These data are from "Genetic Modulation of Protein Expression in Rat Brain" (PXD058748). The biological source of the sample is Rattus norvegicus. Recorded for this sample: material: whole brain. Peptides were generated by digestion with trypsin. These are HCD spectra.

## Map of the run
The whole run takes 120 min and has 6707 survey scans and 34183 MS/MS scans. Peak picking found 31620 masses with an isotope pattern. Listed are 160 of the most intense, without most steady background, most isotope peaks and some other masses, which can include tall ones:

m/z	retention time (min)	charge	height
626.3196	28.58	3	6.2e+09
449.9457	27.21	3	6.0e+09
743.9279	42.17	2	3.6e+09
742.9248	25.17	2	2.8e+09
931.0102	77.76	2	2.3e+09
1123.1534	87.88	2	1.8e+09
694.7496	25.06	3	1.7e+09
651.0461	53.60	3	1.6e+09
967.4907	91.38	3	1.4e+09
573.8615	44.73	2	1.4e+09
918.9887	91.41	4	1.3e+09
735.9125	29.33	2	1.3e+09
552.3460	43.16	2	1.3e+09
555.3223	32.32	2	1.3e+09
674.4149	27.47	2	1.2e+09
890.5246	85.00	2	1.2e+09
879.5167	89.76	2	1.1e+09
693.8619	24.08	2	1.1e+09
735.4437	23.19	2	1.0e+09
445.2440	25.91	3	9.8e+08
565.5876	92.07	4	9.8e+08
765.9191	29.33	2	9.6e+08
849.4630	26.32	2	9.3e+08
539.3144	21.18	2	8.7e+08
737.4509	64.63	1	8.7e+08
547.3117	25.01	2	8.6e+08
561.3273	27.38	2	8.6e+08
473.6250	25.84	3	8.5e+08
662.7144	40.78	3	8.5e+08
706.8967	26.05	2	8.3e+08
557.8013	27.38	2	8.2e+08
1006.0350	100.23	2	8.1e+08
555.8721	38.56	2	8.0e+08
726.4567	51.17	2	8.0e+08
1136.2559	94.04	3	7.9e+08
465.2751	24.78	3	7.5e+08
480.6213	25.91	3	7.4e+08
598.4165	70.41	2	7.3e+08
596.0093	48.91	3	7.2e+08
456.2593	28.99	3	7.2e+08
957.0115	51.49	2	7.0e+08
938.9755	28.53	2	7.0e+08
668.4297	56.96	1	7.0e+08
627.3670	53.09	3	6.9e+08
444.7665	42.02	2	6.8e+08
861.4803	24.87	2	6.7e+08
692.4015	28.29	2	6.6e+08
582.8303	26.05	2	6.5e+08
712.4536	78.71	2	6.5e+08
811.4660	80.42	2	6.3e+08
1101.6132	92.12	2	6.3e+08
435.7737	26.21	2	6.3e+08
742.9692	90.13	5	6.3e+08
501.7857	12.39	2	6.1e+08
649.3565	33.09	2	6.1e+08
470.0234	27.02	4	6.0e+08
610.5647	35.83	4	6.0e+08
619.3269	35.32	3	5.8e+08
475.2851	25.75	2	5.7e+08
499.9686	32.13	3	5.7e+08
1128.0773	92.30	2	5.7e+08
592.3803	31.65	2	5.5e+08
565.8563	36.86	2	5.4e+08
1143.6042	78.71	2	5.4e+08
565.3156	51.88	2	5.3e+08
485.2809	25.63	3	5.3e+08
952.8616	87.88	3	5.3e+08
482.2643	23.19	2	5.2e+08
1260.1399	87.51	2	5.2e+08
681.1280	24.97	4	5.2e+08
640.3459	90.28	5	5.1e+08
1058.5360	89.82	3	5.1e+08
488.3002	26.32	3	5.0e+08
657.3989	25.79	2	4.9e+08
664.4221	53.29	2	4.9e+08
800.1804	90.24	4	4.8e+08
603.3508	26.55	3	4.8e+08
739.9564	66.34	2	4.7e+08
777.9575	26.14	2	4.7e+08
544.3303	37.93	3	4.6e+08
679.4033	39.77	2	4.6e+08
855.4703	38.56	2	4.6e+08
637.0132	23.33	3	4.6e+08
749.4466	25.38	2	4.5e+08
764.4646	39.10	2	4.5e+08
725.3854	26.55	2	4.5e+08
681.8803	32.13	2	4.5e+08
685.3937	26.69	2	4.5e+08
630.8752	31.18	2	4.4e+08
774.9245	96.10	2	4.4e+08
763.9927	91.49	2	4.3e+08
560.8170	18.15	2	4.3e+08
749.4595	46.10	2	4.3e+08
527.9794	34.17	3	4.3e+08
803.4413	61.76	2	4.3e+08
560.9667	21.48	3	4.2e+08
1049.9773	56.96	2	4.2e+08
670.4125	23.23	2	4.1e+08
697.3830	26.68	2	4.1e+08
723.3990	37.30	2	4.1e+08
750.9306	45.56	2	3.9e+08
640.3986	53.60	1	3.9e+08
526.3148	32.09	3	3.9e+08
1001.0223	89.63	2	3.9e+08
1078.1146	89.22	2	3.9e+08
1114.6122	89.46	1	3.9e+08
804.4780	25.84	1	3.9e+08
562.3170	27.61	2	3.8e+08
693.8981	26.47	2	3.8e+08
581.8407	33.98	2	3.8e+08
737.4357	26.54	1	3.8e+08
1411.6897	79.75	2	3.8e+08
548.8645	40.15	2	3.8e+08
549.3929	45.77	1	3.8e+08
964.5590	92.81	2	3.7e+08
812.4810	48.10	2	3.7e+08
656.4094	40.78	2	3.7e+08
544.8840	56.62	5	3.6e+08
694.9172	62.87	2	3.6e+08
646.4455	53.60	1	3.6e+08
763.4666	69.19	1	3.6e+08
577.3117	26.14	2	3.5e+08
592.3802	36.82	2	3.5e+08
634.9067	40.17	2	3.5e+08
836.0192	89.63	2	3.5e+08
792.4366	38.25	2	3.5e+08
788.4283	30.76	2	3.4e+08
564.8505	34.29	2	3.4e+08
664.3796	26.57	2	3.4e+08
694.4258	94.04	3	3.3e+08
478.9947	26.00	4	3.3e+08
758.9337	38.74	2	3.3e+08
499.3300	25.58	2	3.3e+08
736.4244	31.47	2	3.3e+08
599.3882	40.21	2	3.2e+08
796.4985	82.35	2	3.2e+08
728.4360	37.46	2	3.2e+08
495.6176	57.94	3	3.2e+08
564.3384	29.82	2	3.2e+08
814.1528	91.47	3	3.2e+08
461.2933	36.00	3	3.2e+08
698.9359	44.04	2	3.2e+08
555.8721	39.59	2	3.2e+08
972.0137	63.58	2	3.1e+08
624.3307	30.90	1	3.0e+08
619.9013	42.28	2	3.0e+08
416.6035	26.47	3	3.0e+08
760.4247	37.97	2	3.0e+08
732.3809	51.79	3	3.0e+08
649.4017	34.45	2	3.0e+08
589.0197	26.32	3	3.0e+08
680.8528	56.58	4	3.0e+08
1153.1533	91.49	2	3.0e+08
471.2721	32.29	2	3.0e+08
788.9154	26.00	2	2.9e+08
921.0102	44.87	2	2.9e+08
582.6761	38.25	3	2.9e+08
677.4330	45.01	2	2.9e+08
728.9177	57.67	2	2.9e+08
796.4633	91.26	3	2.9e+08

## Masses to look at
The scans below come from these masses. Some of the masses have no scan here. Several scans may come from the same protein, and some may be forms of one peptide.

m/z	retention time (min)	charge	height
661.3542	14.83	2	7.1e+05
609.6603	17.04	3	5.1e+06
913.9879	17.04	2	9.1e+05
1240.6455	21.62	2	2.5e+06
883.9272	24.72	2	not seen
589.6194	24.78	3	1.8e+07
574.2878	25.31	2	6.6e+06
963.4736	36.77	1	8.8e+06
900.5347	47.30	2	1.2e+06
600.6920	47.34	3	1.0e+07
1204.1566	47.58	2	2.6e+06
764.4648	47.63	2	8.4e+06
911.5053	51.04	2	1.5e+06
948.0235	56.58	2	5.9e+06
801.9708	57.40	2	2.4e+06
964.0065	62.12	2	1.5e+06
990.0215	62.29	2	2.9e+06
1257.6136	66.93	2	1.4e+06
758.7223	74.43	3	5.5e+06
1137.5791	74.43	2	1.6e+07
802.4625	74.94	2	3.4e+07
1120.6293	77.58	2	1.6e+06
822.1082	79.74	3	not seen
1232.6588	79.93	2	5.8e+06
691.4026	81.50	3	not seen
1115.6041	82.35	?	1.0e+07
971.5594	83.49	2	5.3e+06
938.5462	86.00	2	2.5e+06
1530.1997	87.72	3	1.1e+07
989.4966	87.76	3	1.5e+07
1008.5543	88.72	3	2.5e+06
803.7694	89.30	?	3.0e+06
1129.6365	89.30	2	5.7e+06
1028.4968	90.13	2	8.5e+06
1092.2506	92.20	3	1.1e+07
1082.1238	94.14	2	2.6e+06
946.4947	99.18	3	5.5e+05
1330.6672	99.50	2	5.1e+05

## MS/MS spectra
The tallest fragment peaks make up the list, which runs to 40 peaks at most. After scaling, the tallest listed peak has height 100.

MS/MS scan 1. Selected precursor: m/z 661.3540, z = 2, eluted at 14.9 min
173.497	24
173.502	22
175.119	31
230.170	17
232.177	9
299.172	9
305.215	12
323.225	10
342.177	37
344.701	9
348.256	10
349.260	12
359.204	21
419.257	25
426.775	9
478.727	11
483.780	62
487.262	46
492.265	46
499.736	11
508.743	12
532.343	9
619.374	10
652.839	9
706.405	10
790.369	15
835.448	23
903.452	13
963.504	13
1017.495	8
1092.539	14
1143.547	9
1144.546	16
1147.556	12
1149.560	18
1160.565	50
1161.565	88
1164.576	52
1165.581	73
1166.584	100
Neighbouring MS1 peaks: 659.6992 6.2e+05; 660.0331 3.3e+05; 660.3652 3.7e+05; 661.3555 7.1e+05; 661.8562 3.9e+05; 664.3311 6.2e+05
Annotation: {"175.119": "y1", "305.215": "whole tag", "342.177": "y3-NH3", "359.204": "y3", "419.257": "b1", "487.262": "y4", "532.343": "b2", "619.374": "b3", "652.839": "prec-NH3 2+", "706.405": "b4", "790.369": "y7", "835.448": "b5", "903.452": "y8", "963.504": "b6"}
Top candidate: [TMTpro]-NISSEQPSR
Match confidence: 0.99

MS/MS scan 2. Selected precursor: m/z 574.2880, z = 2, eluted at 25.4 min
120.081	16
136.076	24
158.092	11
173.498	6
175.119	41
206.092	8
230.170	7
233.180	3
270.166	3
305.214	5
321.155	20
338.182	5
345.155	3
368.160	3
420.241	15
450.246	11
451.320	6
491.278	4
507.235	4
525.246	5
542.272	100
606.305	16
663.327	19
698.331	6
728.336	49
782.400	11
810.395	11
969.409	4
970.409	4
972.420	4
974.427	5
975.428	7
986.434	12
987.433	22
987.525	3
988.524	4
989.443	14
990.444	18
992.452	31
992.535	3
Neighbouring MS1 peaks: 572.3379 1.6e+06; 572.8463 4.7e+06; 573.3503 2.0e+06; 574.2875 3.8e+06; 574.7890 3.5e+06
Annotation: {"120.081": "Imm-F", "136.076": "Imm-Y", "158.092": "y1-NH3", "175.119": "y1", "305.214": "whole tag", "321.155": "y2-NH3", "338.182": "y2", "368.160": "int GFY", "420.241": "b1", "491.278": "b2", "525.246": "y4-NH3", "542.272": "y4", "606.305": "b3", "663.327": "b4", "728.336": "y6", "782.400": "a5", "810.395": "b5"}
Top candidate: [TMTpro]-DADGFYR
Match confidence: 0.99

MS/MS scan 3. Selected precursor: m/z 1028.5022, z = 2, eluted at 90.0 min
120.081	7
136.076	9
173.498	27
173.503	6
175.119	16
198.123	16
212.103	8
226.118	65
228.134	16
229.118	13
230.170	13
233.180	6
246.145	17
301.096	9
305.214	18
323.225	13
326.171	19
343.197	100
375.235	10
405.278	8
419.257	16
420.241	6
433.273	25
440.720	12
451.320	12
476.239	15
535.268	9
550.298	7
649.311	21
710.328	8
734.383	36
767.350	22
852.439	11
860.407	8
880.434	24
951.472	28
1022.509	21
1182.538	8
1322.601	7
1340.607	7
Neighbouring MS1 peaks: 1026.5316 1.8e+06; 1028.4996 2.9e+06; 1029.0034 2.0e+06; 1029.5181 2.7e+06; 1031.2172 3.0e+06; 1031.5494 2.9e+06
Annotation: {"136.076": "Imm-Y", "198.123": "int PQ-CO", "226.118": "int PQ", "228.134": "y2-H2O", "229.118": "y2-NH3", "246.145": "y2", "305.214": "whole tag", "326.171": "y3-NH3", "343.197": "y3", "419.257": "b1", "550.298": "b2", "710.328": "b3", "767.350": "b4", "852.439": "a5", "880.434": "b5", "951.472": "b6", "1022.509": "b7", "1182.538": "b8", "1322.601": "b10-H2O", "1340.607": "b10"}
Top candidate: [TMTpro]-NMC[Carbamidomethyl]GLAAC[Carbamidomethyl]ASYPIPQV
Match confidence: 0.99

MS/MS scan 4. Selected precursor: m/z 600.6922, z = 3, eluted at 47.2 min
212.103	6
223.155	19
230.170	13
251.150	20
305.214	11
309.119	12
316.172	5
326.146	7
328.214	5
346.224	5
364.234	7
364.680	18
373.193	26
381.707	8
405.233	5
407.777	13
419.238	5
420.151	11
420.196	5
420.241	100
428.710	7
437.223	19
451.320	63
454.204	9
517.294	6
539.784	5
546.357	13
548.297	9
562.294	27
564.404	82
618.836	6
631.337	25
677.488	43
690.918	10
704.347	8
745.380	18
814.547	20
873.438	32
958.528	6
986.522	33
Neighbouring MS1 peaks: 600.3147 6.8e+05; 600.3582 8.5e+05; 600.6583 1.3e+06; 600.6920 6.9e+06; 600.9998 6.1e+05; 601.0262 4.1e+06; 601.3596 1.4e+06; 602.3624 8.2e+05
Annotation: {"212.103": "int PN", "223.155": "int LH-CO", "251.150": "int LH", "305.214": "whole tag", "326.146": "int PNN", "364.234": "int LHI", "407.777": "y4 2+", "420.241": "b1", "451.320": "y1", "454.204": "int PNNQ", "517.294": "b2", "562.294": "b7 2+", "564.404": "y2", "618.836": "b8 2+", "631.337": "b3", "677.488": "y3", "690.918": "y9 2+", "704.347": "int PNNQLH", "745.380": "b4", "814.547": "y4", "873.438": "b5", "958.528": "a6", "986.522": "b6"}
Top candidate: [TMTpro]-DPNNQLHIIK[TMTpro]
Match confidence: 0.99

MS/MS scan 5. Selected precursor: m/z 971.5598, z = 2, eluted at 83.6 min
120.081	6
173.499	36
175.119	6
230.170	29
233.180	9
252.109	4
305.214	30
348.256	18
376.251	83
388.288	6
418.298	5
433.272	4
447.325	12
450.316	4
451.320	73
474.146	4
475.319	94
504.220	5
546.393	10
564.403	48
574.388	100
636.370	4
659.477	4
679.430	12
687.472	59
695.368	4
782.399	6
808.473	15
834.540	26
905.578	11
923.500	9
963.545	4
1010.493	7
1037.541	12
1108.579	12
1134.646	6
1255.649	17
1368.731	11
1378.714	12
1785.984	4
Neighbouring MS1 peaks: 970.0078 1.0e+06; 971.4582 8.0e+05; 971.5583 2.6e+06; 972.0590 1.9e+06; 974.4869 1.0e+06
Annotation: {"120.081": "Imm-F", "305.214": "whole tag", "348.256": "a1", "376.251": "b1", "447.325": "a2", "451.320": "y1", "474.146": "int NDED", "475.319": "b2", "546.393": "a3", "564.403": "y2", "574.388": "b3", "659.477": "a4", "679.430": "y3", "687.472": "b4", "808.473": "y4", "834.540": "b5", "905.578": "b6", "923.500": "y5", "1037.541": "y6", "1108.579": "y7", "1134.646": "b8", "1255.649": "y8", "1368.731": "y9", "1378.714": "b10"}
Top candidate: [TMTpro]-AVVIFANDEDIK[TMTpro]
Match confidence: 0.99

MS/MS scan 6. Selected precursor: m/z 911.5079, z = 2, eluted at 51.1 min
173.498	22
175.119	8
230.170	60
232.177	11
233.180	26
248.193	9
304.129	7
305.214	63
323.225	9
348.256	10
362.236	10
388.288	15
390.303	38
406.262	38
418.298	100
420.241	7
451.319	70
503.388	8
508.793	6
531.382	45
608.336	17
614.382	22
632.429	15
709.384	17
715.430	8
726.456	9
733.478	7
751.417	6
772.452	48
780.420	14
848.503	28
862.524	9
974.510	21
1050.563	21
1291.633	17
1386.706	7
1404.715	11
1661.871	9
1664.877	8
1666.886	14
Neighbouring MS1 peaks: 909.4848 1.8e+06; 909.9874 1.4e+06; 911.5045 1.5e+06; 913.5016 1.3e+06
Annotation: {"305.214": "whole tag", "390.303": "a1", "418.298": "b1", "451.319": "y1", "503.388": "a2", "531.382": "b2", "614.382": "y2", "632.429": "b3", "715.430": "y3", "733.478": "b4", "772.452": "y4", "848.503": "b5", "974.510": "y6", "1050.563": "b7", "1291.633": "y9", "1386.706": "y10-H2O", "1404.715": "y10"}
Top candidate: [TMTpro]-LITTDSDGTYK[TMTpro]
Match confidence: 0.99

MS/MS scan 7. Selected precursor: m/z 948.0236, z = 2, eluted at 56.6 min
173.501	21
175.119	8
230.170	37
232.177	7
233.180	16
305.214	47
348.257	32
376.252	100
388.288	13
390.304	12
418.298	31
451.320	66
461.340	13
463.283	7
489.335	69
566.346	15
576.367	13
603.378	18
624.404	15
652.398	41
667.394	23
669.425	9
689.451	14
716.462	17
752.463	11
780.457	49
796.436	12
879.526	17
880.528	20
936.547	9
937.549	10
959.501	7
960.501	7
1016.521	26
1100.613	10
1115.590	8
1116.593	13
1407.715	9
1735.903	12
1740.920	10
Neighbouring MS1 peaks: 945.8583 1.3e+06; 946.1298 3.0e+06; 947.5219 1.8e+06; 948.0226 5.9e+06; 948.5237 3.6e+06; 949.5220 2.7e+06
Annotation: {"305.214": "whole tag", "348.257": "a1", "376.252": "b1", "451.320": "y1", "461.340": "a2", "489.335": "b2", "566.346": "y2", "624.404": "a3", "652.398": "b3", "667.394": "y3", "752.463": "a4", "780.457": "b4", "796.436": "y4", "879.526": "b5", "936.547": "b6", "937.549": "b6 iso1", "959.501": "y5", "960.501": "y5 iso1", "1016.521": "y6", "1115.590": "y7"}
Top candidate: [TMTpro]-ALYQVGYETDK[TMTpro]
Match confidence: 0.99

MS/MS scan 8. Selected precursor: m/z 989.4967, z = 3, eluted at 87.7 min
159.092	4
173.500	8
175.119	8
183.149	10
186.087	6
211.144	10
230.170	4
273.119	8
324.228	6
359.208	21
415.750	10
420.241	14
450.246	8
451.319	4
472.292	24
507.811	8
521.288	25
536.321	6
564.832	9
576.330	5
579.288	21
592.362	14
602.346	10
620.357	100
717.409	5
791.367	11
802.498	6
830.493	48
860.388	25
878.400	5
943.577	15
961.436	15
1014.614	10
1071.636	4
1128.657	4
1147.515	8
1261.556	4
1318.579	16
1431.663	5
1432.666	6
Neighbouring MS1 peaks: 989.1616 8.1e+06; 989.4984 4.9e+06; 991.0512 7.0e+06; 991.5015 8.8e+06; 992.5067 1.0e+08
Annotation: {"159.092": "Imm-W", "175.119": "y1", "183.149": "int PL-CO", "186.087": "int GQ", "211.144": "int PL", "273.119": "int SGQ", "324.228": "int PLL", "420.241": "b1", "450.246": "y3", "521.288": "b2", "579.288": "y4", "592.362": "a3", "602.346": "b3-H2O", "620.357": "b3", "717.409": "b4", "791.367": "y6", "802.498": "a5", "830.493": "b5", "860.388": "y7-H2O", "878.400": "y7", "943.577": "b6", "961.436": "y8-CH4SO", "1014.614": "b7", "1071.636": "b8", "1128.657": "b9", "1147.515": "y9-CH4SO", "1261.556": "y10-CH4SO", "1318.579": "y11-CH4SO", "1431.663": "y12-CH4SO", "1432.666": "y12-CH4SO iso1"}
Top candidate: [TMTpro]-DTVPLLAGGASGQLGNWM[Oxidation]SPDEFQR
Match confidence: 0.98

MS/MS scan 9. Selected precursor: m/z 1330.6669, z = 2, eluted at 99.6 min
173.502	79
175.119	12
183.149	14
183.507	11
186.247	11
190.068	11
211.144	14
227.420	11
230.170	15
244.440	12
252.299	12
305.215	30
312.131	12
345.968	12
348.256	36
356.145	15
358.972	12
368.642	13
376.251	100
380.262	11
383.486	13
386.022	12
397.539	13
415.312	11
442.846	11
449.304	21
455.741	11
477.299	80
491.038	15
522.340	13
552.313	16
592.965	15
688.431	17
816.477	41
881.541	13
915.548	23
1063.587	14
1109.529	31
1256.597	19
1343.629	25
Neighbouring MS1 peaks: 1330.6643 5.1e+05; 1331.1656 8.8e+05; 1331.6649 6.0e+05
Annotation: {"175.119": "y1", "183.149": "int PI-CO", "211.144": "int PI", "305.215": "whole tag", "348.256": "a1", "356.145": "int PEE", "376.251": "b1", "449.304": "a2", "477.299": "b2", "552.313": "y4", "816.477": "b5", "915.548": "b6", "1109.529": "y9", "1256.597": "y10", "1343.629": "y11"}
Top candidate: [TMTpro]-ATPIEVLC[Carbamidomethyl]ESFPEEMATYLR
Match confidence: 0.90

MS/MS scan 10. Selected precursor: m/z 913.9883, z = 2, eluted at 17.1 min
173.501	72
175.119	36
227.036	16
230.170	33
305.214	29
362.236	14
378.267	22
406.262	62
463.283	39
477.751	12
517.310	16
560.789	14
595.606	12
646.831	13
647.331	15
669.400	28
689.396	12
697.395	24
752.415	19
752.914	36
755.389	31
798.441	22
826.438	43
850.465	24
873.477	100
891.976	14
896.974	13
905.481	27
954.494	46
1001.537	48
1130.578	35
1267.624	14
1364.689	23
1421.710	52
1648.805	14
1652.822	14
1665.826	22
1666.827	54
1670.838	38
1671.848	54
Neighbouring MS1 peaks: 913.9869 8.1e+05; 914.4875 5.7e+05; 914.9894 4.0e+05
Annotation: {"175.119": "y1", "305.214": "whole tag", "378.267": "a1", "406.262": "b1", "463.283": "b2", "517.310": "y4", "560.789": "b8-H2O 2+", "646.831": "b10-H2O 2+", "647.331": "b10-H2O 2+ iso1", "669.400": "a4", "689.396": "y6", "697.395": "b4", "798.441": "a5", "826.438": "b5", "873.477": "y8", "905.481": "prec-NH3 2+", "954.494": "b6", "1001.537": "y9", "1130.578": "y10", "1364.689": "y12", "1421.710": "y13"}
Top candidate: [TMTpro]-TGPHEQPSATTLQR
Match confidence: 0.99

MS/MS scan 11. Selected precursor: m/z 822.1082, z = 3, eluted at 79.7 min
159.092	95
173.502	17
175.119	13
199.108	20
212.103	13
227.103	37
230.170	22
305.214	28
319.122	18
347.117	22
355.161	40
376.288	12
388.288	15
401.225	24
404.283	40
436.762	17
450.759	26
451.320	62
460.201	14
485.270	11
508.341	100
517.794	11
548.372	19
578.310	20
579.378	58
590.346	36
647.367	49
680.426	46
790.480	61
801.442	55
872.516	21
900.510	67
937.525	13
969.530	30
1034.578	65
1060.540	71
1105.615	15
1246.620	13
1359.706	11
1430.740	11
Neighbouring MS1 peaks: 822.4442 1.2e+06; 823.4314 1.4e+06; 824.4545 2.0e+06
Annotation: {"159.092": "Imm-W", "199.108": "int PE-CO", "212.103": "int GPG", "227.103": "int PE", "305.214": "whole tag", "319.122": "int C[Carbamidomethyl]W-CO", "347.117": "int C[Carbamidomethyl]W", "355.161": "int PEQ", "376.288": "a1", "404.283": "b1", "451.320": "y1", "460.201": "int C[Carbamidomethyl]WL", "508.341": "y2", "517.794": "y7 2+", "579.378": "y3", "590.346": "b3", "647.367": "b4", "680.426": "y4", "790.480": "y5-H2O", "801.442": "b6", "872.516": "a7", "900.510": "b7", "937.525": "y6", "1034.578": "y7", "1060.540": "b8", "1105.615": "y8", "1246.620": "b9", "1359.706": "b10", "1430.740": "b11"}
Top candidate: [TMTpro]-VGEGPGVC[Carbamidomethyl]WLAPEQTAGK[TMTpro]
Match confidence: 0.99

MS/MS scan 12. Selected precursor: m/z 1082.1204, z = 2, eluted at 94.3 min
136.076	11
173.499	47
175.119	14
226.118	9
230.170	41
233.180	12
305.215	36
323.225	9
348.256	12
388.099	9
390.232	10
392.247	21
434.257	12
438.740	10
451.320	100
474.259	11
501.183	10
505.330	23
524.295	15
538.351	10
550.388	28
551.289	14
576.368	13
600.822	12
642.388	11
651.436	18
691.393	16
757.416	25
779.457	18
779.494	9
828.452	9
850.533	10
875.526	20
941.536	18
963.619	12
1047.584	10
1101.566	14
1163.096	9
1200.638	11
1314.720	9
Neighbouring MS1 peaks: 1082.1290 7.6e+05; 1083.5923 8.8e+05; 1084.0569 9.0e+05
Annotation: {"305.215": "whole tag", "392.247": "b1", "451.320": "y1", "505.330": "b2", "550.388": "y2", "551.289": "b7 2+", "600.822": "b8 2+", "642.388": "b3", "651.436": "y3", "757.416": "b4", "779.494": "y4", "828.452": "b5", "850.533": "y5", "941.536": "b6", "963.619": "y6", "1101.566": "b7", "1200.638": "b8"}
Top candidate: [TMTpro]-SLHDALC[Carbamidomethyl]VLAQTVK[TMTpro]
Match confidence: 0.99

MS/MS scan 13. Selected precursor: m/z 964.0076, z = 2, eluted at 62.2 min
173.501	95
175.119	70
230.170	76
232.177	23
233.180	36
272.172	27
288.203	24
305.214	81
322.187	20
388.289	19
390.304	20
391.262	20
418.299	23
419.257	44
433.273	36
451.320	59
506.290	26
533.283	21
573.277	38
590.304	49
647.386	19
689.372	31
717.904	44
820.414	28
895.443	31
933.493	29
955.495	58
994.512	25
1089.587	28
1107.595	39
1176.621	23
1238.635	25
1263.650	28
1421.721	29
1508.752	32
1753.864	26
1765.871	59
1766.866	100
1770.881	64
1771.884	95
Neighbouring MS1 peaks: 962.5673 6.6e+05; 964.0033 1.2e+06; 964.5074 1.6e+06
Annotation: {"175.119": "y1", "305.214": "whole tag", "322.187": "y2", "391.262": "a1", "419.257": "b1", "506.290": "b2", "533.283": "y4", "573.277": "y5-NH3", "590.304": "y5", "689.372": "y6", "820.414": "y7", "895.443": "b7", "933.493": "y8", "955.495": "prec-NH3 2+", "994.512": "b8", "1089.587": "y10", "1107.595": "b9", "1176.621": "y11", "1238.635": "b10", "1263.650": "y12", "1421.721": "y14", "1508.752": "y15"}
Top candidate: [TMTpro]-NSGTSSGVLMVGPNFR
Match confidence: 0.99

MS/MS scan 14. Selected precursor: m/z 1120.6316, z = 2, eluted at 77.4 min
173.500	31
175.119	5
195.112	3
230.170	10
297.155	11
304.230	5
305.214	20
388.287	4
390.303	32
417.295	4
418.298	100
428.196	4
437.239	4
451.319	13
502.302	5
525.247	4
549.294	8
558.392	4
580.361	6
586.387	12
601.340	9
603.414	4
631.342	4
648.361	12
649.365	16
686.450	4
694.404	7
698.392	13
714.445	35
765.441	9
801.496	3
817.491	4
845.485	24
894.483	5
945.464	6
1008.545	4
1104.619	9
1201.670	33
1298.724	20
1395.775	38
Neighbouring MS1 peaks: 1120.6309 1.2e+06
Annotation: {"195.112": "int PP", "297.155": "int PAQ", "305.214": "whole tag", "390.303": "a1", "418.298": "b1", "428.196": "int PAQM", "437.239": "int PPLE", "451.319": "y1", "502.302": "int PPPPL", "525.247": "int PAQMP", "558.392": "a3", "580.361": "y2", "586.387": "b3", "601.340": "y8 2+", "631.342": "int PPPPLE", "686.450": "a4", "694.404": "y3", "698.392": "y10 2+", "714.445": "b4", "765.441": "y4", "817.491": "a5", "845.485": "b5", "894.483": "y5", "1104.619": "y7", "1201.670": "y8", "1298.724": "y9", "1395.775": "y10"}
Top candidate: [TMTpro]-LPAQMPPPPLEANEK[TMTpro]
Match confidence: 0.99

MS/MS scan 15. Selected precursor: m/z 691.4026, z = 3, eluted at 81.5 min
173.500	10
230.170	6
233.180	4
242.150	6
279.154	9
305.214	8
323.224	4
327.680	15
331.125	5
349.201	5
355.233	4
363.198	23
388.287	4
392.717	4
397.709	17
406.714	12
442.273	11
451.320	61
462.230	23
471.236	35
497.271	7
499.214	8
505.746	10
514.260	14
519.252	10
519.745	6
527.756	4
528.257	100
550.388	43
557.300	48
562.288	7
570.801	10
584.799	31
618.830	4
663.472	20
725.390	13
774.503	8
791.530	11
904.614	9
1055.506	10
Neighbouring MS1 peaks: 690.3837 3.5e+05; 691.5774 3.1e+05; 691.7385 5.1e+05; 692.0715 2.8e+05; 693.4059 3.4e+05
Annotation: {"242.150": "int LQ", "279.154": "b2 2+", "305.214": "whole tag", "327.680": "b3 2+", "331.125": "int SEN", "355.233": "int ILQ", "363.198": "b4 2+", "397.709": "b5-H2O 2+", "406.714": "b5 2+", "442.273": "b1", "451.320": "y1", "462.230": "b6-H2O 2+", "471.236": "b6 2+", "499.214": "int PASEN", "519.252": "b7-H2O 2+", "519.745": "b7-NH3 2+", "528.257": "b7 2+", "550.388": "y2", "557.300": "b2", "584.799": "b8 2+", "663.472": "y3", "725.390": "b4", "774.503": "y4-NH3", "791.530": "y4", "904.614": "y5", "1055.506": "b7"}
Top candidate: [TMTpro]-HDPASENILQLVK[TMTpro]
Match confidence: 0.99

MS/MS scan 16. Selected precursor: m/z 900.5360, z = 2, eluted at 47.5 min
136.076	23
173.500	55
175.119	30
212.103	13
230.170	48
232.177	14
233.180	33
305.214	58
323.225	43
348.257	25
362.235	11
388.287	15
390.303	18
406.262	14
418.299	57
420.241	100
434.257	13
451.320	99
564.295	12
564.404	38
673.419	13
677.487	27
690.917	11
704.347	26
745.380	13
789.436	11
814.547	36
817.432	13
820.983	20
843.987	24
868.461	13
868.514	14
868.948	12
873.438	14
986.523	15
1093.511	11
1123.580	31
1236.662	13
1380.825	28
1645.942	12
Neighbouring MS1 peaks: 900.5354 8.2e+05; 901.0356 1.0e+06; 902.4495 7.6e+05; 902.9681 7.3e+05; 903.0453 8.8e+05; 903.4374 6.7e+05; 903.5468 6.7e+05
Same neutral mass as scan 4, at another charge and at about the same time. The peaks in common include scan 4's b4, b5, b6, y1, y2, y3, y4 and y9 2+.
Annotation: {"305.214": "whole tag", "420.241": "b1", "451.320": "y1", "564.404": "y2", "677.487": "y3", "690.917": "y9 2+", "704.347": "int PNNQLH", "745.380": "b4", "814.547": "y4", "873.438": "b5", "986.523": "b6", "1123.580": "b7", "1236.662": "b8", "1380.825": "y9"}
Top candidate: [TMTpro]-DPNNQLHIIK[TMTpro]
Match confidence: 0.99

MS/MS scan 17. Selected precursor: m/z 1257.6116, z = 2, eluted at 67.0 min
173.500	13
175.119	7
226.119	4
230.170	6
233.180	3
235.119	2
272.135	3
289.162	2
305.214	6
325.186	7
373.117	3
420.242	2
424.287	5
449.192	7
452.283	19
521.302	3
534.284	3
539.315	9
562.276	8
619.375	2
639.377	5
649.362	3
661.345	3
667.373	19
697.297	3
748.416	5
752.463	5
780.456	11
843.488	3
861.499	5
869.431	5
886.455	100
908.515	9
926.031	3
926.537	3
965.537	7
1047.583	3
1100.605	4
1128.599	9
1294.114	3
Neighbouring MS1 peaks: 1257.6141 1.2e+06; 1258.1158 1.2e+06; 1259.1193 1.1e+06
Annotation: {"175.119": "y1", "226.119": "int QP", "272.135": "y2-NH3", "289.162": "y2", "305.214": "whole tag", "325.186": "int PQV", "373.117": "int PC[Carbamidomethyl]D", "424.287": "a1", "449.192": "y3", "452.283": "b1", "521.302": "b2-H2O", "539.315": "b2", "562.276": "y4", "639.377": "a3", "649.362": "b3-H2O", "661.345": "y5", "667.373": "b3", "697.297": "int PC[Carbamidomethyl]DPQV", "752.463": "a4", "780.456": "b4", "869.431": "y7-NH3", "886.455": "y7", "908.515": "b5", "965.537": "b6", "1100.605": "a7", "1128.599": "b7"}
Top candidate: [TMTpro]-FSQLQGYQPC[Carbamidomethyl]DPQVIC[Carbamidomethyl]NR
Match confidence: 0.99

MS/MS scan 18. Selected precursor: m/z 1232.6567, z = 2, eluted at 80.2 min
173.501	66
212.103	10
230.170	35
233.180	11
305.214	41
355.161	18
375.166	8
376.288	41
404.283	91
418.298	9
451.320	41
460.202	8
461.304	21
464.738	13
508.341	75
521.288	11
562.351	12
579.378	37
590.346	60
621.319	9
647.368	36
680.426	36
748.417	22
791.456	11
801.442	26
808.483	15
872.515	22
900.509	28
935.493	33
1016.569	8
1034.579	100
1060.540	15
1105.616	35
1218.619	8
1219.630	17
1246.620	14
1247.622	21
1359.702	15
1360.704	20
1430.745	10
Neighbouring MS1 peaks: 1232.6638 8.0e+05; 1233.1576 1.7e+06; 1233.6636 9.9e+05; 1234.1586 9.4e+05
The same neutral mass as scan 11, in a different charge state and at about the same time. Recurring here: scan 11's b10, b11, y1, y2, y3, y4, y7 and y8.
Annotation: {"212.103": "int GPG", "305.214": "whole tag", "355.161": "int PEQ", "376.288": "a1", "404.283": "b1", "451.320": "y1", "460.202": "int C[Carbamidomethyl]WL", "461.304": "b2", "508.341": "y2", "562.351": "a3", "579.378": "y3", "590.346": "b3", "647.368": "b4", "680.426": "y4", "791.456": "y5-NH3", "801.442": "b6", "808.483": "y5", "872.515": "a7", "900.509": "b7", "1016.569": "y7-H2O", "1034.579": "y7", "1060.540": "b8", "1105.616": "y8", "1218.619": "a9", "1246.620": "b9", "1247.622": "b9 iso1", "1359.702": "b10", "1360.704": "b10 iso1", "1430.745": "b11"}
Top candidate: [TMTpro]-VGEGPGVC[Carbamidomethyl]WLAPEQTAGK[TMTpro]
Match confidence: 0.99

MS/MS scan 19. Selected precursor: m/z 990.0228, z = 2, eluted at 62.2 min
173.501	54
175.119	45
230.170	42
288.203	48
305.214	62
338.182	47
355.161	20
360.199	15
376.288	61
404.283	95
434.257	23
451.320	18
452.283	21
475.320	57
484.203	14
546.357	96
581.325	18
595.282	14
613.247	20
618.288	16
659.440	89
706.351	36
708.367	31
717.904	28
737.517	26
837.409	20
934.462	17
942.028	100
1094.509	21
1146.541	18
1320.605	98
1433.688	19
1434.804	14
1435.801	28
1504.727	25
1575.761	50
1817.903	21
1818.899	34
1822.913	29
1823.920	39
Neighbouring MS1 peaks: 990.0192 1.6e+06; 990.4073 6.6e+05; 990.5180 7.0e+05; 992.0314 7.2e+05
Annotation: {"175.119": "y1", "305.214": "whole tag", "338.182": "y2", "355.161": "int PEQ", "376.288": "a1", "404.283": "b1", "475.320": "b2", "484.203": "int PEQE", "546.357": "b3", "595.282": "y4", "613.247": "int PEQEE", "659.440": "b4", "708.367": "y5", "837.409": "y6", "1094.509": "y8", "1320.605": "y10", "1433.688": "y11", "1504.727": "y12", "1575.761": "y13"}
Top candidate: [TMTpro]-VAALPEQEELQEYR
Match confidence: 0.99

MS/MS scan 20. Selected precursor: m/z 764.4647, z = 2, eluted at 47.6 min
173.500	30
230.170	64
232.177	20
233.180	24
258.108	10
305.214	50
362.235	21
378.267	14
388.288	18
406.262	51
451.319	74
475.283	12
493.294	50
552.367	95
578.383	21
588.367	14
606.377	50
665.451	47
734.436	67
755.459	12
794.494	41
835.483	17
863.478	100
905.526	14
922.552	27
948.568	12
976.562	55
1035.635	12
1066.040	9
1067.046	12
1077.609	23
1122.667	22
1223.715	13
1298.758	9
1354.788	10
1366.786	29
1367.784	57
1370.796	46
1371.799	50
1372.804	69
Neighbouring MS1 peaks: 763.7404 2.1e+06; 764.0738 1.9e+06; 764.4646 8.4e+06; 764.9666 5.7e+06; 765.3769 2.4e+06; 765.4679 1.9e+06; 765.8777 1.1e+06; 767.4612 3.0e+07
Annotation: {"258.108": "int QE", "305.214": "whole tag", "378.267": "a1", "406.262": "b1", "451.319": "y1", "475.283": "b2-H2O", "493.294": "b2", "552.367": "y2", "578.383": "a3", "588.367": "b3-H2O", "606.377": "b3", "665.451": "y3", "734.436": "b4", "755.459": "prec-H2O 2+", "794.494": "y4", "835.483": "a5", "863.478": "b5", "905.526": "y5-NH3", "922.552": "y5", "948.568": "a6", "976.562": "b6", "1035.635": "y6", "1077.609": "b7", "1122.667": "y7"}
Top candidate: [TMTpro]-TSLQEITK[TMTpro]
Match confidence: 0.99

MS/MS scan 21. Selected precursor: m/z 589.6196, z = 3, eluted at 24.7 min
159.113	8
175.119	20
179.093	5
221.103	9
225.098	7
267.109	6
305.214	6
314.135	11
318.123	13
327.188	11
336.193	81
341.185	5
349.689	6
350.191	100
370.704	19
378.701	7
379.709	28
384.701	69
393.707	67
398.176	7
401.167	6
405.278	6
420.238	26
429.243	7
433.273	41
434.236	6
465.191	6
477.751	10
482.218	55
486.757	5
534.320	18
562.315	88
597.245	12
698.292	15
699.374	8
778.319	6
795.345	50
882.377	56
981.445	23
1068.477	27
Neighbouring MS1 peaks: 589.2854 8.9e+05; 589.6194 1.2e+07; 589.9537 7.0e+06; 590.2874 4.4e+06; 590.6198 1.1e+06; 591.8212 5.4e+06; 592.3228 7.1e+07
Annotation: {"175.119": "y1", "225.098": "int HS", "267.109": "int EH", "305.214": "whole tag", "314.135": "int PTD", "318.123": "y2-NH3", "341.185": "b3-H2O 2+", "350.191": "b3 2+", "384.701": "b4-H2O 2+", "393.707": "b4 2+", "398.176": "y6 2+", "401.167": "int SPTD", "405.278": "a1", "433.273": "b1", "434.236": "b5-H2O 2+", "465.191": "y3-NH3", "477.751": "b6-H2O 2+", "482.218": "y3", "486.757": "b6 2+", "534.320": "a2", "562.315": "b2", "597.245": "y4", "698.292": "y5", "699.374": "b3", "778.319": "y6-NH3", "795.345": "y6", "882.377": "y7", "981.445": "y8", "1068.477": "y9"}
Top candidate: [TMTpro]-QEHSVSPTDFC[Carbamidomethyl]R
Match confidence: 0.99

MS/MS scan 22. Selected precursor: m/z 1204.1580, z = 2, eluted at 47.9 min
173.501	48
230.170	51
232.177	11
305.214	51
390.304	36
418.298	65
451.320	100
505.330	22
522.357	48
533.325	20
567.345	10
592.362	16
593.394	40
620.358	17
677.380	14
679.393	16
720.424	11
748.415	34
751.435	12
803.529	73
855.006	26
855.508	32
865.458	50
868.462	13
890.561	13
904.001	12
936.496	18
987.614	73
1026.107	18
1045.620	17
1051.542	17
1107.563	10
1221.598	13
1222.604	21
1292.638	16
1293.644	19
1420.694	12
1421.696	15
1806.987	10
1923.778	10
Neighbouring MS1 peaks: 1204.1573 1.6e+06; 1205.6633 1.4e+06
Annotation: {"305.214": "whole tag", "390.304": "a1", "418.298": "b1", "451.320": "y1", "505.330": "b2", "522.357": "y2", "592.362": "b3", "593.394": "y3", "679.393": "b4", "803.529": "y5", "865.458": "b6", "890.561": "y6", "936.496": "b7", "987.614": "y7", "1107.563": "b9", "1221.598": "b10", "1292.638": "b11", "1293.644": "b11 iso1", "1420.694": "b12", "1421.696": "b12 iso1"}
Top candidate: [TMTpro]-LSSSADANGNAQPSPLAAK[TMTpro]
Match confidence: 0.99

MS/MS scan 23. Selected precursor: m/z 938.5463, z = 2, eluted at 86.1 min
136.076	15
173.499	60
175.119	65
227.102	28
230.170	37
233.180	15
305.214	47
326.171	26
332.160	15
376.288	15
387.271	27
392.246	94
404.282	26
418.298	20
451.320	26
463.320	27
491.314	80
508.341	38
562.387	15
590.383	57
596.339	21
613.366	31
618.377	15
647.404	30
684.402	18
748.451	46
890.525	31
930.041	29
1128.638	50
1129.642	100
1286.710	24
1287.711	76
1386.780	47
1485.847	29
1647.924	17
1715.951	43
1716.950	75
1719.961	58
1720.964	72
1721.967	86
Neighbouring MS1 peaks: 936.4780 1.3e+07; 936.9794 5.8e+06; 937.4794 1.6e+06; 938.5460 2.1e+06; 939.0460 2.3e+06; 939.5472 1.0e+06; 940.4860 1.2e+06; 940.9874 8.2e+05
Annotation: {"136.076": "Imm-Y", "175.119": "y1", "305.214": "whole tag", "326.171": "int PEV", "332.160": "int PAY", "387.271": "y3", "392.246": "b1", "463.320": "a2", "491.314": "b2", "562.387": "a3", "590.383": "b3", "596.339": "y5-NH3", "613.366": "y5", "647.404": "b4", "684.402": "y6", "748.451": "b5", "1128.638": "y10", "1286.710": "y12"}
Top candidate: [TMTpro]-SVVGTPAYLAPEVLR
Match confidence: 0.99

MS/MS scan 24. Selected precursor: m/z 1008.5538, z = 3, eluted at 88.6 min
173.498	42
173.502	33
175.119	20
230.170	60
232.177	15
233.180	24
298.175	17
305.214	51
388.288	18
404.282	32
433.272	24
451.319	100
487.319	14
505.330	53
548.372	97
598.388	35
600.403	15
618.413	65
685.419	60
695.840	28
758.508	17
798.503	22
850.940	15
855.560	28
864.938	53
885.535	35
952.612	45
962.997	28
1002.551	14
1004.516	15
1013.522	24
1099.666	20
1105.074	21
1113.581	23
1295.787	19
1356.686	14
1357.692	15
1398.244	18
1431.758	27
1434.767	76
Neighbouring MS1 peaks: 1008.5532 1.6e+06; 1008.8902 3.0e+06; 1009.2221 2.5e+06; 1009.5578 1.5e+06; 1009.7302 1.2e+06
Annotation: {"298.175": "int PVT", "305.214": "whole tag", "433.272": "b1", "451.319": "y1", "598.388": "y2", "685.419": "y3", "695.840": "b9 2+", "798.503": "y4", "864.938": "b12 2+", "885.535": "y5", "962.997": "b14 2+", "1002.551": "prec-H2O 3+", "1004.516": "b15-H2O 2+", "1013.522": "b15 2+", "1099.666": "y7", "1105.074": "b17-NH3 2+", "1113.581": "b17 2+", "1295.787": "y9"}
Top candidate: [TMTpro]-QEESTERPEPIQPVTLSLSFK[TMTpro]
Match confidence: 0.99

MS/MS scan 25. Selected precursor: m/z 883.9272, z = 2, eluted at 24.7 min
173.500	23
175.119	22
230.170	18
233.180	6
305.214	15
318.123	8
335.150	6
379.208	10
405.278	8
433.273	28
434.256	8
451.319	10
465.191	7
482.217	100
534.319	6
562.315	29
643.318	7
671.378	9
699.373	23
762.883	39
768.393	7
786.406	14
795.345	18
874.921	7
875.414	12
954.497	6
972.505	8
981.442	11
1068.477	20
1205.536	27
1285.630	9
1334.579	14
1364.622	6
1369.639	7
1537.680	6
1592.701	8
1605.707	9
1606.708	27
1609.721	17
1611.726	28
Same neutral mass as scan 21, in a different charge state and at about the same time. Shared peaks include that scan's b1, b2, b3, y1, y3, y6, y8 and y9.
Annotation: {"175.119": "y1", "305.214": "whole tag", "318.123": "y2-NH3", "335.150": "y2", "405.278": "a1", "433.273": "b1", "465.191": "y3-NH3", "482.217": "y3", "534.319": "a2", "562.315": "b2", "643.318": "b9 2+", "671.378": "a3", "699.373": "b3", "768.393": "b4-H2O", "786.406": "b4", "795.345": "y6", "874.921": "prec-H2O 2+", "875.414": "prec-NH3 2+", "954.497": "b6-H2O", "972.505": "b6", "981.442": "y8", "1068.477": "y9", "1205.536": "y10", "1285.630": "b9", "1334.579": "y11"}
Top candidate: [TMTpro]-QEHSVSPTDFC[Carbamidomethyl]R
Match confidence: 0.99

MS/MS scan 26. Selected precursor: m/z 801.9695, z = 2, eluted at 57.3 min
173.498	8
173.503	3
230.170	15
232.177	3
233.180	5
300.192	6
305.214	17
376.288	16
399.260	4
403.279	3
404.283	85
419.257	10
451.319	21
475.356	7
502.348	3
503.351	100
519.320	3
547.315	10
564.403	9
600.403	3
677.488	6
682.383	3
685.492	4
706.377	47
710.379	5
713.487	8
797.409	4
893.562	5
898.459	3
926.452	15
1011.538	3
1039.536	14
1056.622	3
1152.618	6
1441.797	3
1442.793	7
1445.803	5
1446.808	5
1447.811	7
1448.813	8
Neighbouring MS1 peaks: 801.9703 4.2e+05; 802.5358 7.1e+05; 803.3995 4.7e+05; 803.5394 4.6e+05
Annotation: {"305.214": "whole tag", "419.257": "b1", "451.319": "y1", "519.320": "a2", "547.315": "b2", "564.403": "y2", "677.488": "y3", "682.383": "a3", "710.379": "b3", "797.409": "b4", "893.562": "y5", "898.459": "a5", "926.452": "b5", "1011.538": "a6", "1039.536": "b6", "1056.622": "y6", "1152.618": "b7"}
Top candidate: [TMTpro]-NQYSELLK[TMTpro]
Match confidence: 0.99

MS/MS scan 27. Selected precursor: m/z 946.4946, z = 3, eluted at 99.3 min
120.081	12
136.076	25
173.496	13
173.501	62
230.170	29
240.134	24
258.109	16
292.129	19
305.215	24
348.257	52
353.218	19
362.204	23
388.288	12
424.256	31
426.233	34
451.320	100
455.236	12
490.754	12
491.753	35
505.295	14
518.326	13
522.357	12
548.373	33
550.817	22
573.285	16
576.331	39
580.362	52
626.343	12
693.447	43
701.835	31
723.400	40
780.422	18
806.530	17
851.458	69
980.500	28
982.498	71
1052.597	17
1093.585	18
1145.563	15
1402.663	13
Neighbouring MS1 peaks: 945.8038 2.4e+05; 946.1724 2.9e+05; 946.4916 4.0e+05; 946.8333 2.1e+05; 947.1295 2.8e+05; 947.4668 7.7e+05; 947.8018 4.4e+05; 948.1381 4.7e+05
Annotation: {"120.081": "Imm-F", "136.076": "Imm-Y", "258.109": "int QE", "292.129": "int YQ", "305.215": "whole tag", "348.257": "a1", "451.320": "y1", "505.295": "b2", "576.331": "b3", "580.362": "y2", "693.447": "y3", "723.400": "b4", "806.530": "y4", "851.458": "b5", "982.498": "b6", "1052.597": "y6", "1145.563": "b7", "1402.663": "b9"}
Top candidate: [TMTpro]-AEAFQMYQEAAQLDMLLEK[TMTpro]
Match confidence: 0.99

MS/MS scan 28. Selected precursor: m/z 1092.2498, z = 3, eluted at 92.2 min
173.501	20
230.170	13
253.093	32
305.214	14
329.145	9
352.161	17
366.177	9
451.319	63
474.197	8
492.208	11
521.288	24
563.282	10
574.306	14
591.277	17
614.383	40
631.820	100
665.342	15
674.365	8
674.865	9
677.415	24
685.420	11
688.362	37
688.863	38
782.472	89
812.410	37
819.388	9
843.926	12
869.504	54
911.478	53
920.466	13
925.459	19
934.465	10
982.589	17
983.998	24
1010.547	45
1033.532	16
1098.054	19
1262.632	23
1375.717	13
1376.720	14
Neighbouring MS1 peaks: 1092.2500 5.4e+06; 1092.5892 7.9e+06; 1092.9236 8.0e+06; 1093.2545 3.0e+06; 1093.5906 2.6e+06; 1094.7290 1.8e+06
Annotation: {"253.093": "int HD", "305.214": "whole tag", "329.145": "int PSGS", "352.161": "int VHD", "366.177": "int HDI", "451.319": "y1", "492.208": "int PSGSY", "521.288": "b2", "574.306": "b8 2+", "591.277": "int PSGSYV", "614.383": "y2", "631.820": "b9 2+", "665.342": "b4", "685.420": "y3", "688.362": "b10 2+", "688.863": "b10 2+ iso1", "782.472": "y4", "812.410": "b5", "869.504": "y5", "911.478": "b6", "982.589": "y6", "1010.547": "b7", "1262.632": "b9", "1375.717": "b10", "1376.720": "b10 iso1"}
Top candidate: [TMTpro]-TDGSFVVHDIPSGSYVVEVISPAYK[TMTpro]
Match confidence: 0.99

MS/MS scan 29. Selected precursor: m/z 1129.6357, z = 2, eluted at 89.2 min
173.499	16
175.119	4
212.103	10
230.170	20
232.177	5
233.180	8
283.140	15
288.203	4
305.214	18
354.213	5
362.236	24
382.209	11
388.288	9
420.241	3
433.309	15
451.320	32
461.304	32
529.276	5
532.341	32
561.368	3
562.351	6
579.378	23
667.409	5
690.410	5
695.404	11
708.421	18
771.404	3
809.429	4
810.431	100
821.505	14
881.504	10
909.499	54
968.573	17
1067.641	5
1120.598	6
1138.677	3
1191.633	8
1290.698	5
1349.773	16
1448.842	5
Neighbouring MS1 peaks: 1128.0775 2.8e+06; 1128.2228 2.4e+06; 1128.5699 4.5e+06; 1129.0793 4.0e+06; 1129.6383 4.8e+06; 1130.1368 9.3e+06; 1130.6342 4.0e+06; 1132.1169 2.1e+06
Annotation: {"212.103": "int PN", "283.140": "int PNA", "305.214": "whole tag", "362.236": "b1", "382.209": "int VPNA", "433.309": "a2", "451.320": "y1", "461.304": "b2", "529.276": "int PNAVF", "532.341": "b3", "561.368": "y2-H2O", "562.351": "y2-NH3", "579.378": "y2", "667.409": "a4", "690.410": "y3-H2O", "695.404": "b4", "708.421": "y3", "810.431": "b5", "821.505": "y4", "881.504": "a6", "909.499": "b6", "968.573": "y5", "1067.641": "y6", "1120.598": "b8", "1138.677": "y7", "1191.633": "b9", "1290.698": "b10", "1349.773": "y9", "1448.842": "y10"}
Top candidate: [TMTpro]-GVAYDVPNAVFLEQK[TMTpro]
Match confidence: 0.99

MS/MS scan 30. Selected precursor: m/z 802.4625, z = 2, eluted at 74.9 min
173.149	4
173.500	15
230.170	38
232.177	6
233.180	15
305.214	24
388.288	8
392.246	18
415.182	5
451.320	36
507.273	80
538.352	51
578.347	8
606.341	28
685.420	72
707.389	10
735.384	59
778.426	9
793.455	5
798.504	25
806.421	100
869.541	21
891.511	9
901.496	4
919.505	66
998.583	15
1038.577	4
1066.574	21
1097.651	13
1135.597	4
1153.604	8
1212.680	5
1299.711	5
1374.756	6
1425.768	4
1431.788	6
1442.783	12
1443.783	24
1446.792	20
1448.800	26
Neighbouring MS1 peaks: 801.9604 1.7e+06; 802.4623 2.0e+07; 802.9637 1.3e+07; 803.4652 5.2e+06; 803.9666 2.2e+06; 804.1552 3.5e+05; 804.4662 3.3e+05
Annotation: {"305.214": "whole tag", "392.246": "b1", "415.182": "int DVEA", "451.320": "y1", "507.273": "b2", "538.352": "y2", "578.347": "a3", "606.341": "b3", "685.420": "y3", "707.389": "a4", "735.384": "b4", "778.426": "a5", "793.455": "prec-H2O 2+", "798.504": "y4", "806.421": "b5", "869.541": "y5", "891.511": "a6", "901.496": "b6-H2O", "919.505": "b6", "998.583": "y6", "1038.577": "a7", "1066.574": "b7", "1097.651": "y7", "1135.597": "b8-H2O", "1153.604": "b8", "1212.680": "y8"}
Top candidate: [TMTpro]-SDVEAIFSK[TMTpro]
Match confidence: 0.99

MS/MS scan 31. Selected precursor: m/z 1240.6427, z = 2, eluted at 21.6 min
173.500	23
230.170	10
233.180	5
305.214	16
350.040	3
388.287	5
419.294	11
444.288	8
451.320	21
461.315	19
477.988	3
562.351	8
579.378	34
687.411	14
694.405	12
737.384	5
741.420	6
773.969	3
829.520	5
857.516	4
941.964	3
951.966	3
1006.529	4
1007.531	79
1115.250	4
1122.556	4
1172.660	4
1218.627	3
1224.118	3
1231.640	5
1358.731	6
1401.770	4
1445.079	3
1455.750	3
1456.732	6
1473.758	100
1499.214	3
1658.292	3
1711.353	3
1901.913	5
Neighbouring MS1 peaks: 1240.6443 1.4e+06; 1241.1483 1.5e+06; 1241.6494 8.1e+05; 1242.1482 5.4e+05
Annotation: {"305.214": "whole tag", "451.320": "y1", "461.315": "b1", "562.351": "y2-NH3", "579.378": "y2", "687.411": "b3", "694.405": "y3", "737.384": "b11 2+", "741.420": "b4-NH3", "829.520": "a5", "857.516": "b5", "1007.531": "y6", "1122.556": "y7", "1231.640": "prec-H2O 2+", "1358.731": "b10", "1455.750": "b11-H2O", "1456.732": "b11-NH3", "1473.758": "b11", "1901.913": "b15"}
Top candidate: [TMTpro]-RPEAVQNTSADPSEDQK[TMTpro]
Match confidence: 0.99

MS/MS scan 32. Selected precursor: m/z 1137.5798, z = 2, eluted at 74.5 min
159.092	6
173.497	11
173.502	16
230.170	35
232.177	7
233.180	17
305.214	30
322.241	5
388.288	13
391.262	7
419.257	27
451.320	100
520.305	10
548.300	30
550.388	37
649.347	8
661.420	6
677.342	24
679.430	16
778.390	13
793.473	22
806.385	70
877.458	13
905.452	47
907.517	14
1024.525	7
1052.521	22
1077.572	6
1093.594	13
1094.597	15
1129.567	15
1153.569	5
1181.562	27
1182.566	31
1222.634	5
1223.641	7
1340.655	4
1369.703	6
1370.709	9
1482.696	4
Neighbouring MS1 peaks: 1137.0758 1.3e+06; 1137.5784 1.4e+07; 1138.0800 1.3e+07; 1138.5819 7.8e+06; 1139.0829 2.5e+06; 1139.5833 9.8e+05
Annotation: {"159.092": "Imm-W", "305.214": "whole tag", "391.262": "a1", "419.257": "b1", "451.320": "y1", "520.305": "a2", "548.300": "b2", "550.388": "y2", "649.347": "a3", "661.420": "y3-H2O", "677.342": "b3", "679.430": "y3", "778.390": "a4", "793.473": "y4", "806.385": "b4", "877.458": "a5", "905.452": "b5", "907.517": "y5", "1024.525": "a6", "1052.521": "b6", "1093.594": "y6", "1094.597": "y6 iso1", "1153.569": "a7", "1181.562": "b7", "1182.566": "b7 iso1", "1222.634": "y7", "1369.703": "y8", "1370.709": "y8 iso1"}
Top candidate: [TMTpro]-NEEEVFEWNNEVK[TMTpro]
Match confidence: 0.99

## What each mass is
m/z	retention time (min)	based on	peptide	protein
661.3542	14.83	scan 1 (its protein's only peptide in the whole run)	[TMTpro]-NISSEQPSR	Shd (rests on one peptide)
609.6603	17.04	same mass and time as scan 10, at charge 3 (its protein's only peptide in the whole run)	[TMTpro]-TGPHEQPSATTLQR	Mtss2 (rests on one peptide)
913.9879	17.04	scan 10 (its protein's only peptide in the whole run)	[TMTpro]-TGPHEQPSATTLQR	Mtss2 (rests on one peptide)
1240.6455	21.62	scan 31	[TMTpro]-RPEAVQNTSADPSEDQK[TMTpro]	Pde2a
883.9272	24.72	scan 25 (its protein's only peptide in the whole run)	[TMTpro]-QEHSVSPTDFC[Carbamidomethyl]R	Rhot1 (rests on one peptide)
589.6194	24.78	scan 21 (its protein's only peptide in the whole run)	[TMTpro]-QEHSVSPTDFC[Carbamidomethyl]R	Rhot1 (rests on one peptide)
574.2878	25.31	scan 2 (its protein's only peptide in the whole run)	[TMTpro]-DADGFYR	Tspoap1 (or a close relative) (rests on one peptide)
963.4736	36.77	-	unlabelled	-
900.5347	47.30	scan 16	[TMTpro]-DPNNQLHIIK[TMTpro]	Trappc8
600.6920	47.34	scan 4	[TMTpro]-DPNNQLHIIK[TMTpro]	Trappc8
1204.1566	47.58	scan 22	[TMTpro]-LSSSADANGNAQPSPLAAK[TMTpro]	Sorbs1
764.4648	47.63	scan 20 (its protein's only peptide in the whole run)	[TMTpro]-TSLQEITK[TMTpro]	Tanc2 (rests on one peptide)
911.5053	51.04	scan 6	[TMTpro]-LITTDSDGTYK[TMTpro]	KIAA1549 homolog (D3Z9D0)
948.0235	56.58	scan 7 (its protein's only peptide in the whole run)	[TMTpro]-ALYQVGYETDK[TMTpro]	Pcyox1l (rests on one peptide)
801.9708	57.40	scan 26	[TMTpro]-NQYSELLK[TMTpro]	Evi5l
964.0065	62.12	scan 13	[TMTpro]-NSGTSSGVLMVGPNFR	Csnk1g2
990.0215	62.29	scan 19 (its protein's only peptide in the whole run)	[TMTpro]-VAALPEQEELQEYR	Ppp1r3g (rests on one peptide)
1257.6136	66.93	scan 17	[TMTpro]-FSQLQGYQPC[Carbamidomethyl]DPQVIC[Carbamidomethyl]NR	Sptbn4
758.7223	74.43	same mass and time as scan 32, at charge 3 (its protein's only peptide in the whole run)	[TMTpro]-NEEEVFEWNNEVK[TMTpro]	Aldh7a1 (rests on one peptide)
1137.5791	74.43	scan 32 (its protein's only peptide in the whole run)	[TMTpro]-NEEEVFEWNNEVK[TMTpro]	Aldh7a1 (rests on one peptide)
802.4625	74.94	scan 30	[TMTpro]-SDVEAIFSK[TMTpro]	Hnrnpc
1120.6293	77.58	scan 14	[TMTpro]-LPAQMPPPPLEANEK[TMTpro]	Usp8
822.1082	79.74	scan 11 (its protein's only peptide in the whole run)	[TMTpro]-VGEGPGVC[Carbamidomethyl]WLAPEQTAGK[TMTpro]	Rnpep (rests on one peptide)
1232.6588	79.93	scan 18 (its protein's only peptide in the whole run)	[TMTpro]-VGEGPGVC[Carbamidomethyl]WLAPEQTAGK[TMTpro]	Rnpep (rests on one peptide)
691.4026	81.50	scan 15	[TMTpro]-HDPASENILQLVK[TMTpro]	Prkd1
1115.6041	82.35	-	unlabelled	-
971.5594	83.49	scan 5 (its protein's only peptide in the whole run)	[TMTpro]-AVVIFANDEDIK[TMTpro]	Grm7 (rests on one peptide)
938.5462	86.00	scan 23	[TMTpro]-SVVGTPAYLAPEVLR	Prkd1
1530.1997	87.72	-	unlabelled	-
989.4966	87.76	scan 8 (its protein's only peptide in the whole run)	[TMTpro]-DTVPLLAGGASGQLGNWM[Oxidation]SPDEFQR	Pck2 (rests on one peptide)
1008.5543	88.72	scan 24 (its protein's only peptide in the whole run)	[TMTpro]-QEESTERPEPIQPVTLSLSFK[TMTpro]	Eefsec (rests on one peptide)
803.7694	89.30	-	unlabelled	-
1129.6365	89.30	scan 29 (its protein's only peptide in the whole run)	[TMTpro]-GVAYDVPNAVFLEQK[TMTpro]	Cyp51a1 (rests on one peptide)
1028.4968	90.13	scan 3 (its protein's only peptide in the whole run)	[TMTpro]-NMC[Carbamidomethyl]GLAAC[Carbamidomethyl]ASYPIPQV	Ctsh (rests on one peptide)
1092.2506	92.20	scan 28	[TMTpro]-TDGSFVVHDIPSGSYVVEVISPAYK[TMTpro]	Emc7
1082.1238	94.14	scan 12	[TMTpro]-SLHDALC[Carbamidomethyl]VLAQTVK[TMTpro]	Cct2
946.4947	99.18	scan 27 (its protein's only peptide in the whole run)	[TMTpro]-AEAFQMYQEAAQLDMLLEK[TMTpro]	Flot1 (rests on one peptide)
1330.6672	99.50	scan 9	[TMTpro]-ATPIEVLC[Carbamidomethyl]ESFPEEMATYLR	Csnk1g2

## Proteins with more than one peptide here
- Scans 9 and 13: 2 peptides of Casein kinase I isoform gamma-2 (Csnk1g2, Q62762). These scans cover residues 32-47 and 273-292 of its 415 residues.
- Scans 15 and 23: 2 peptides of Serine/threonine-protein kinase D1 (Prkd1, Q9WTQ1). These scans cover residues 104-116 and 748-762 of its 918 residues.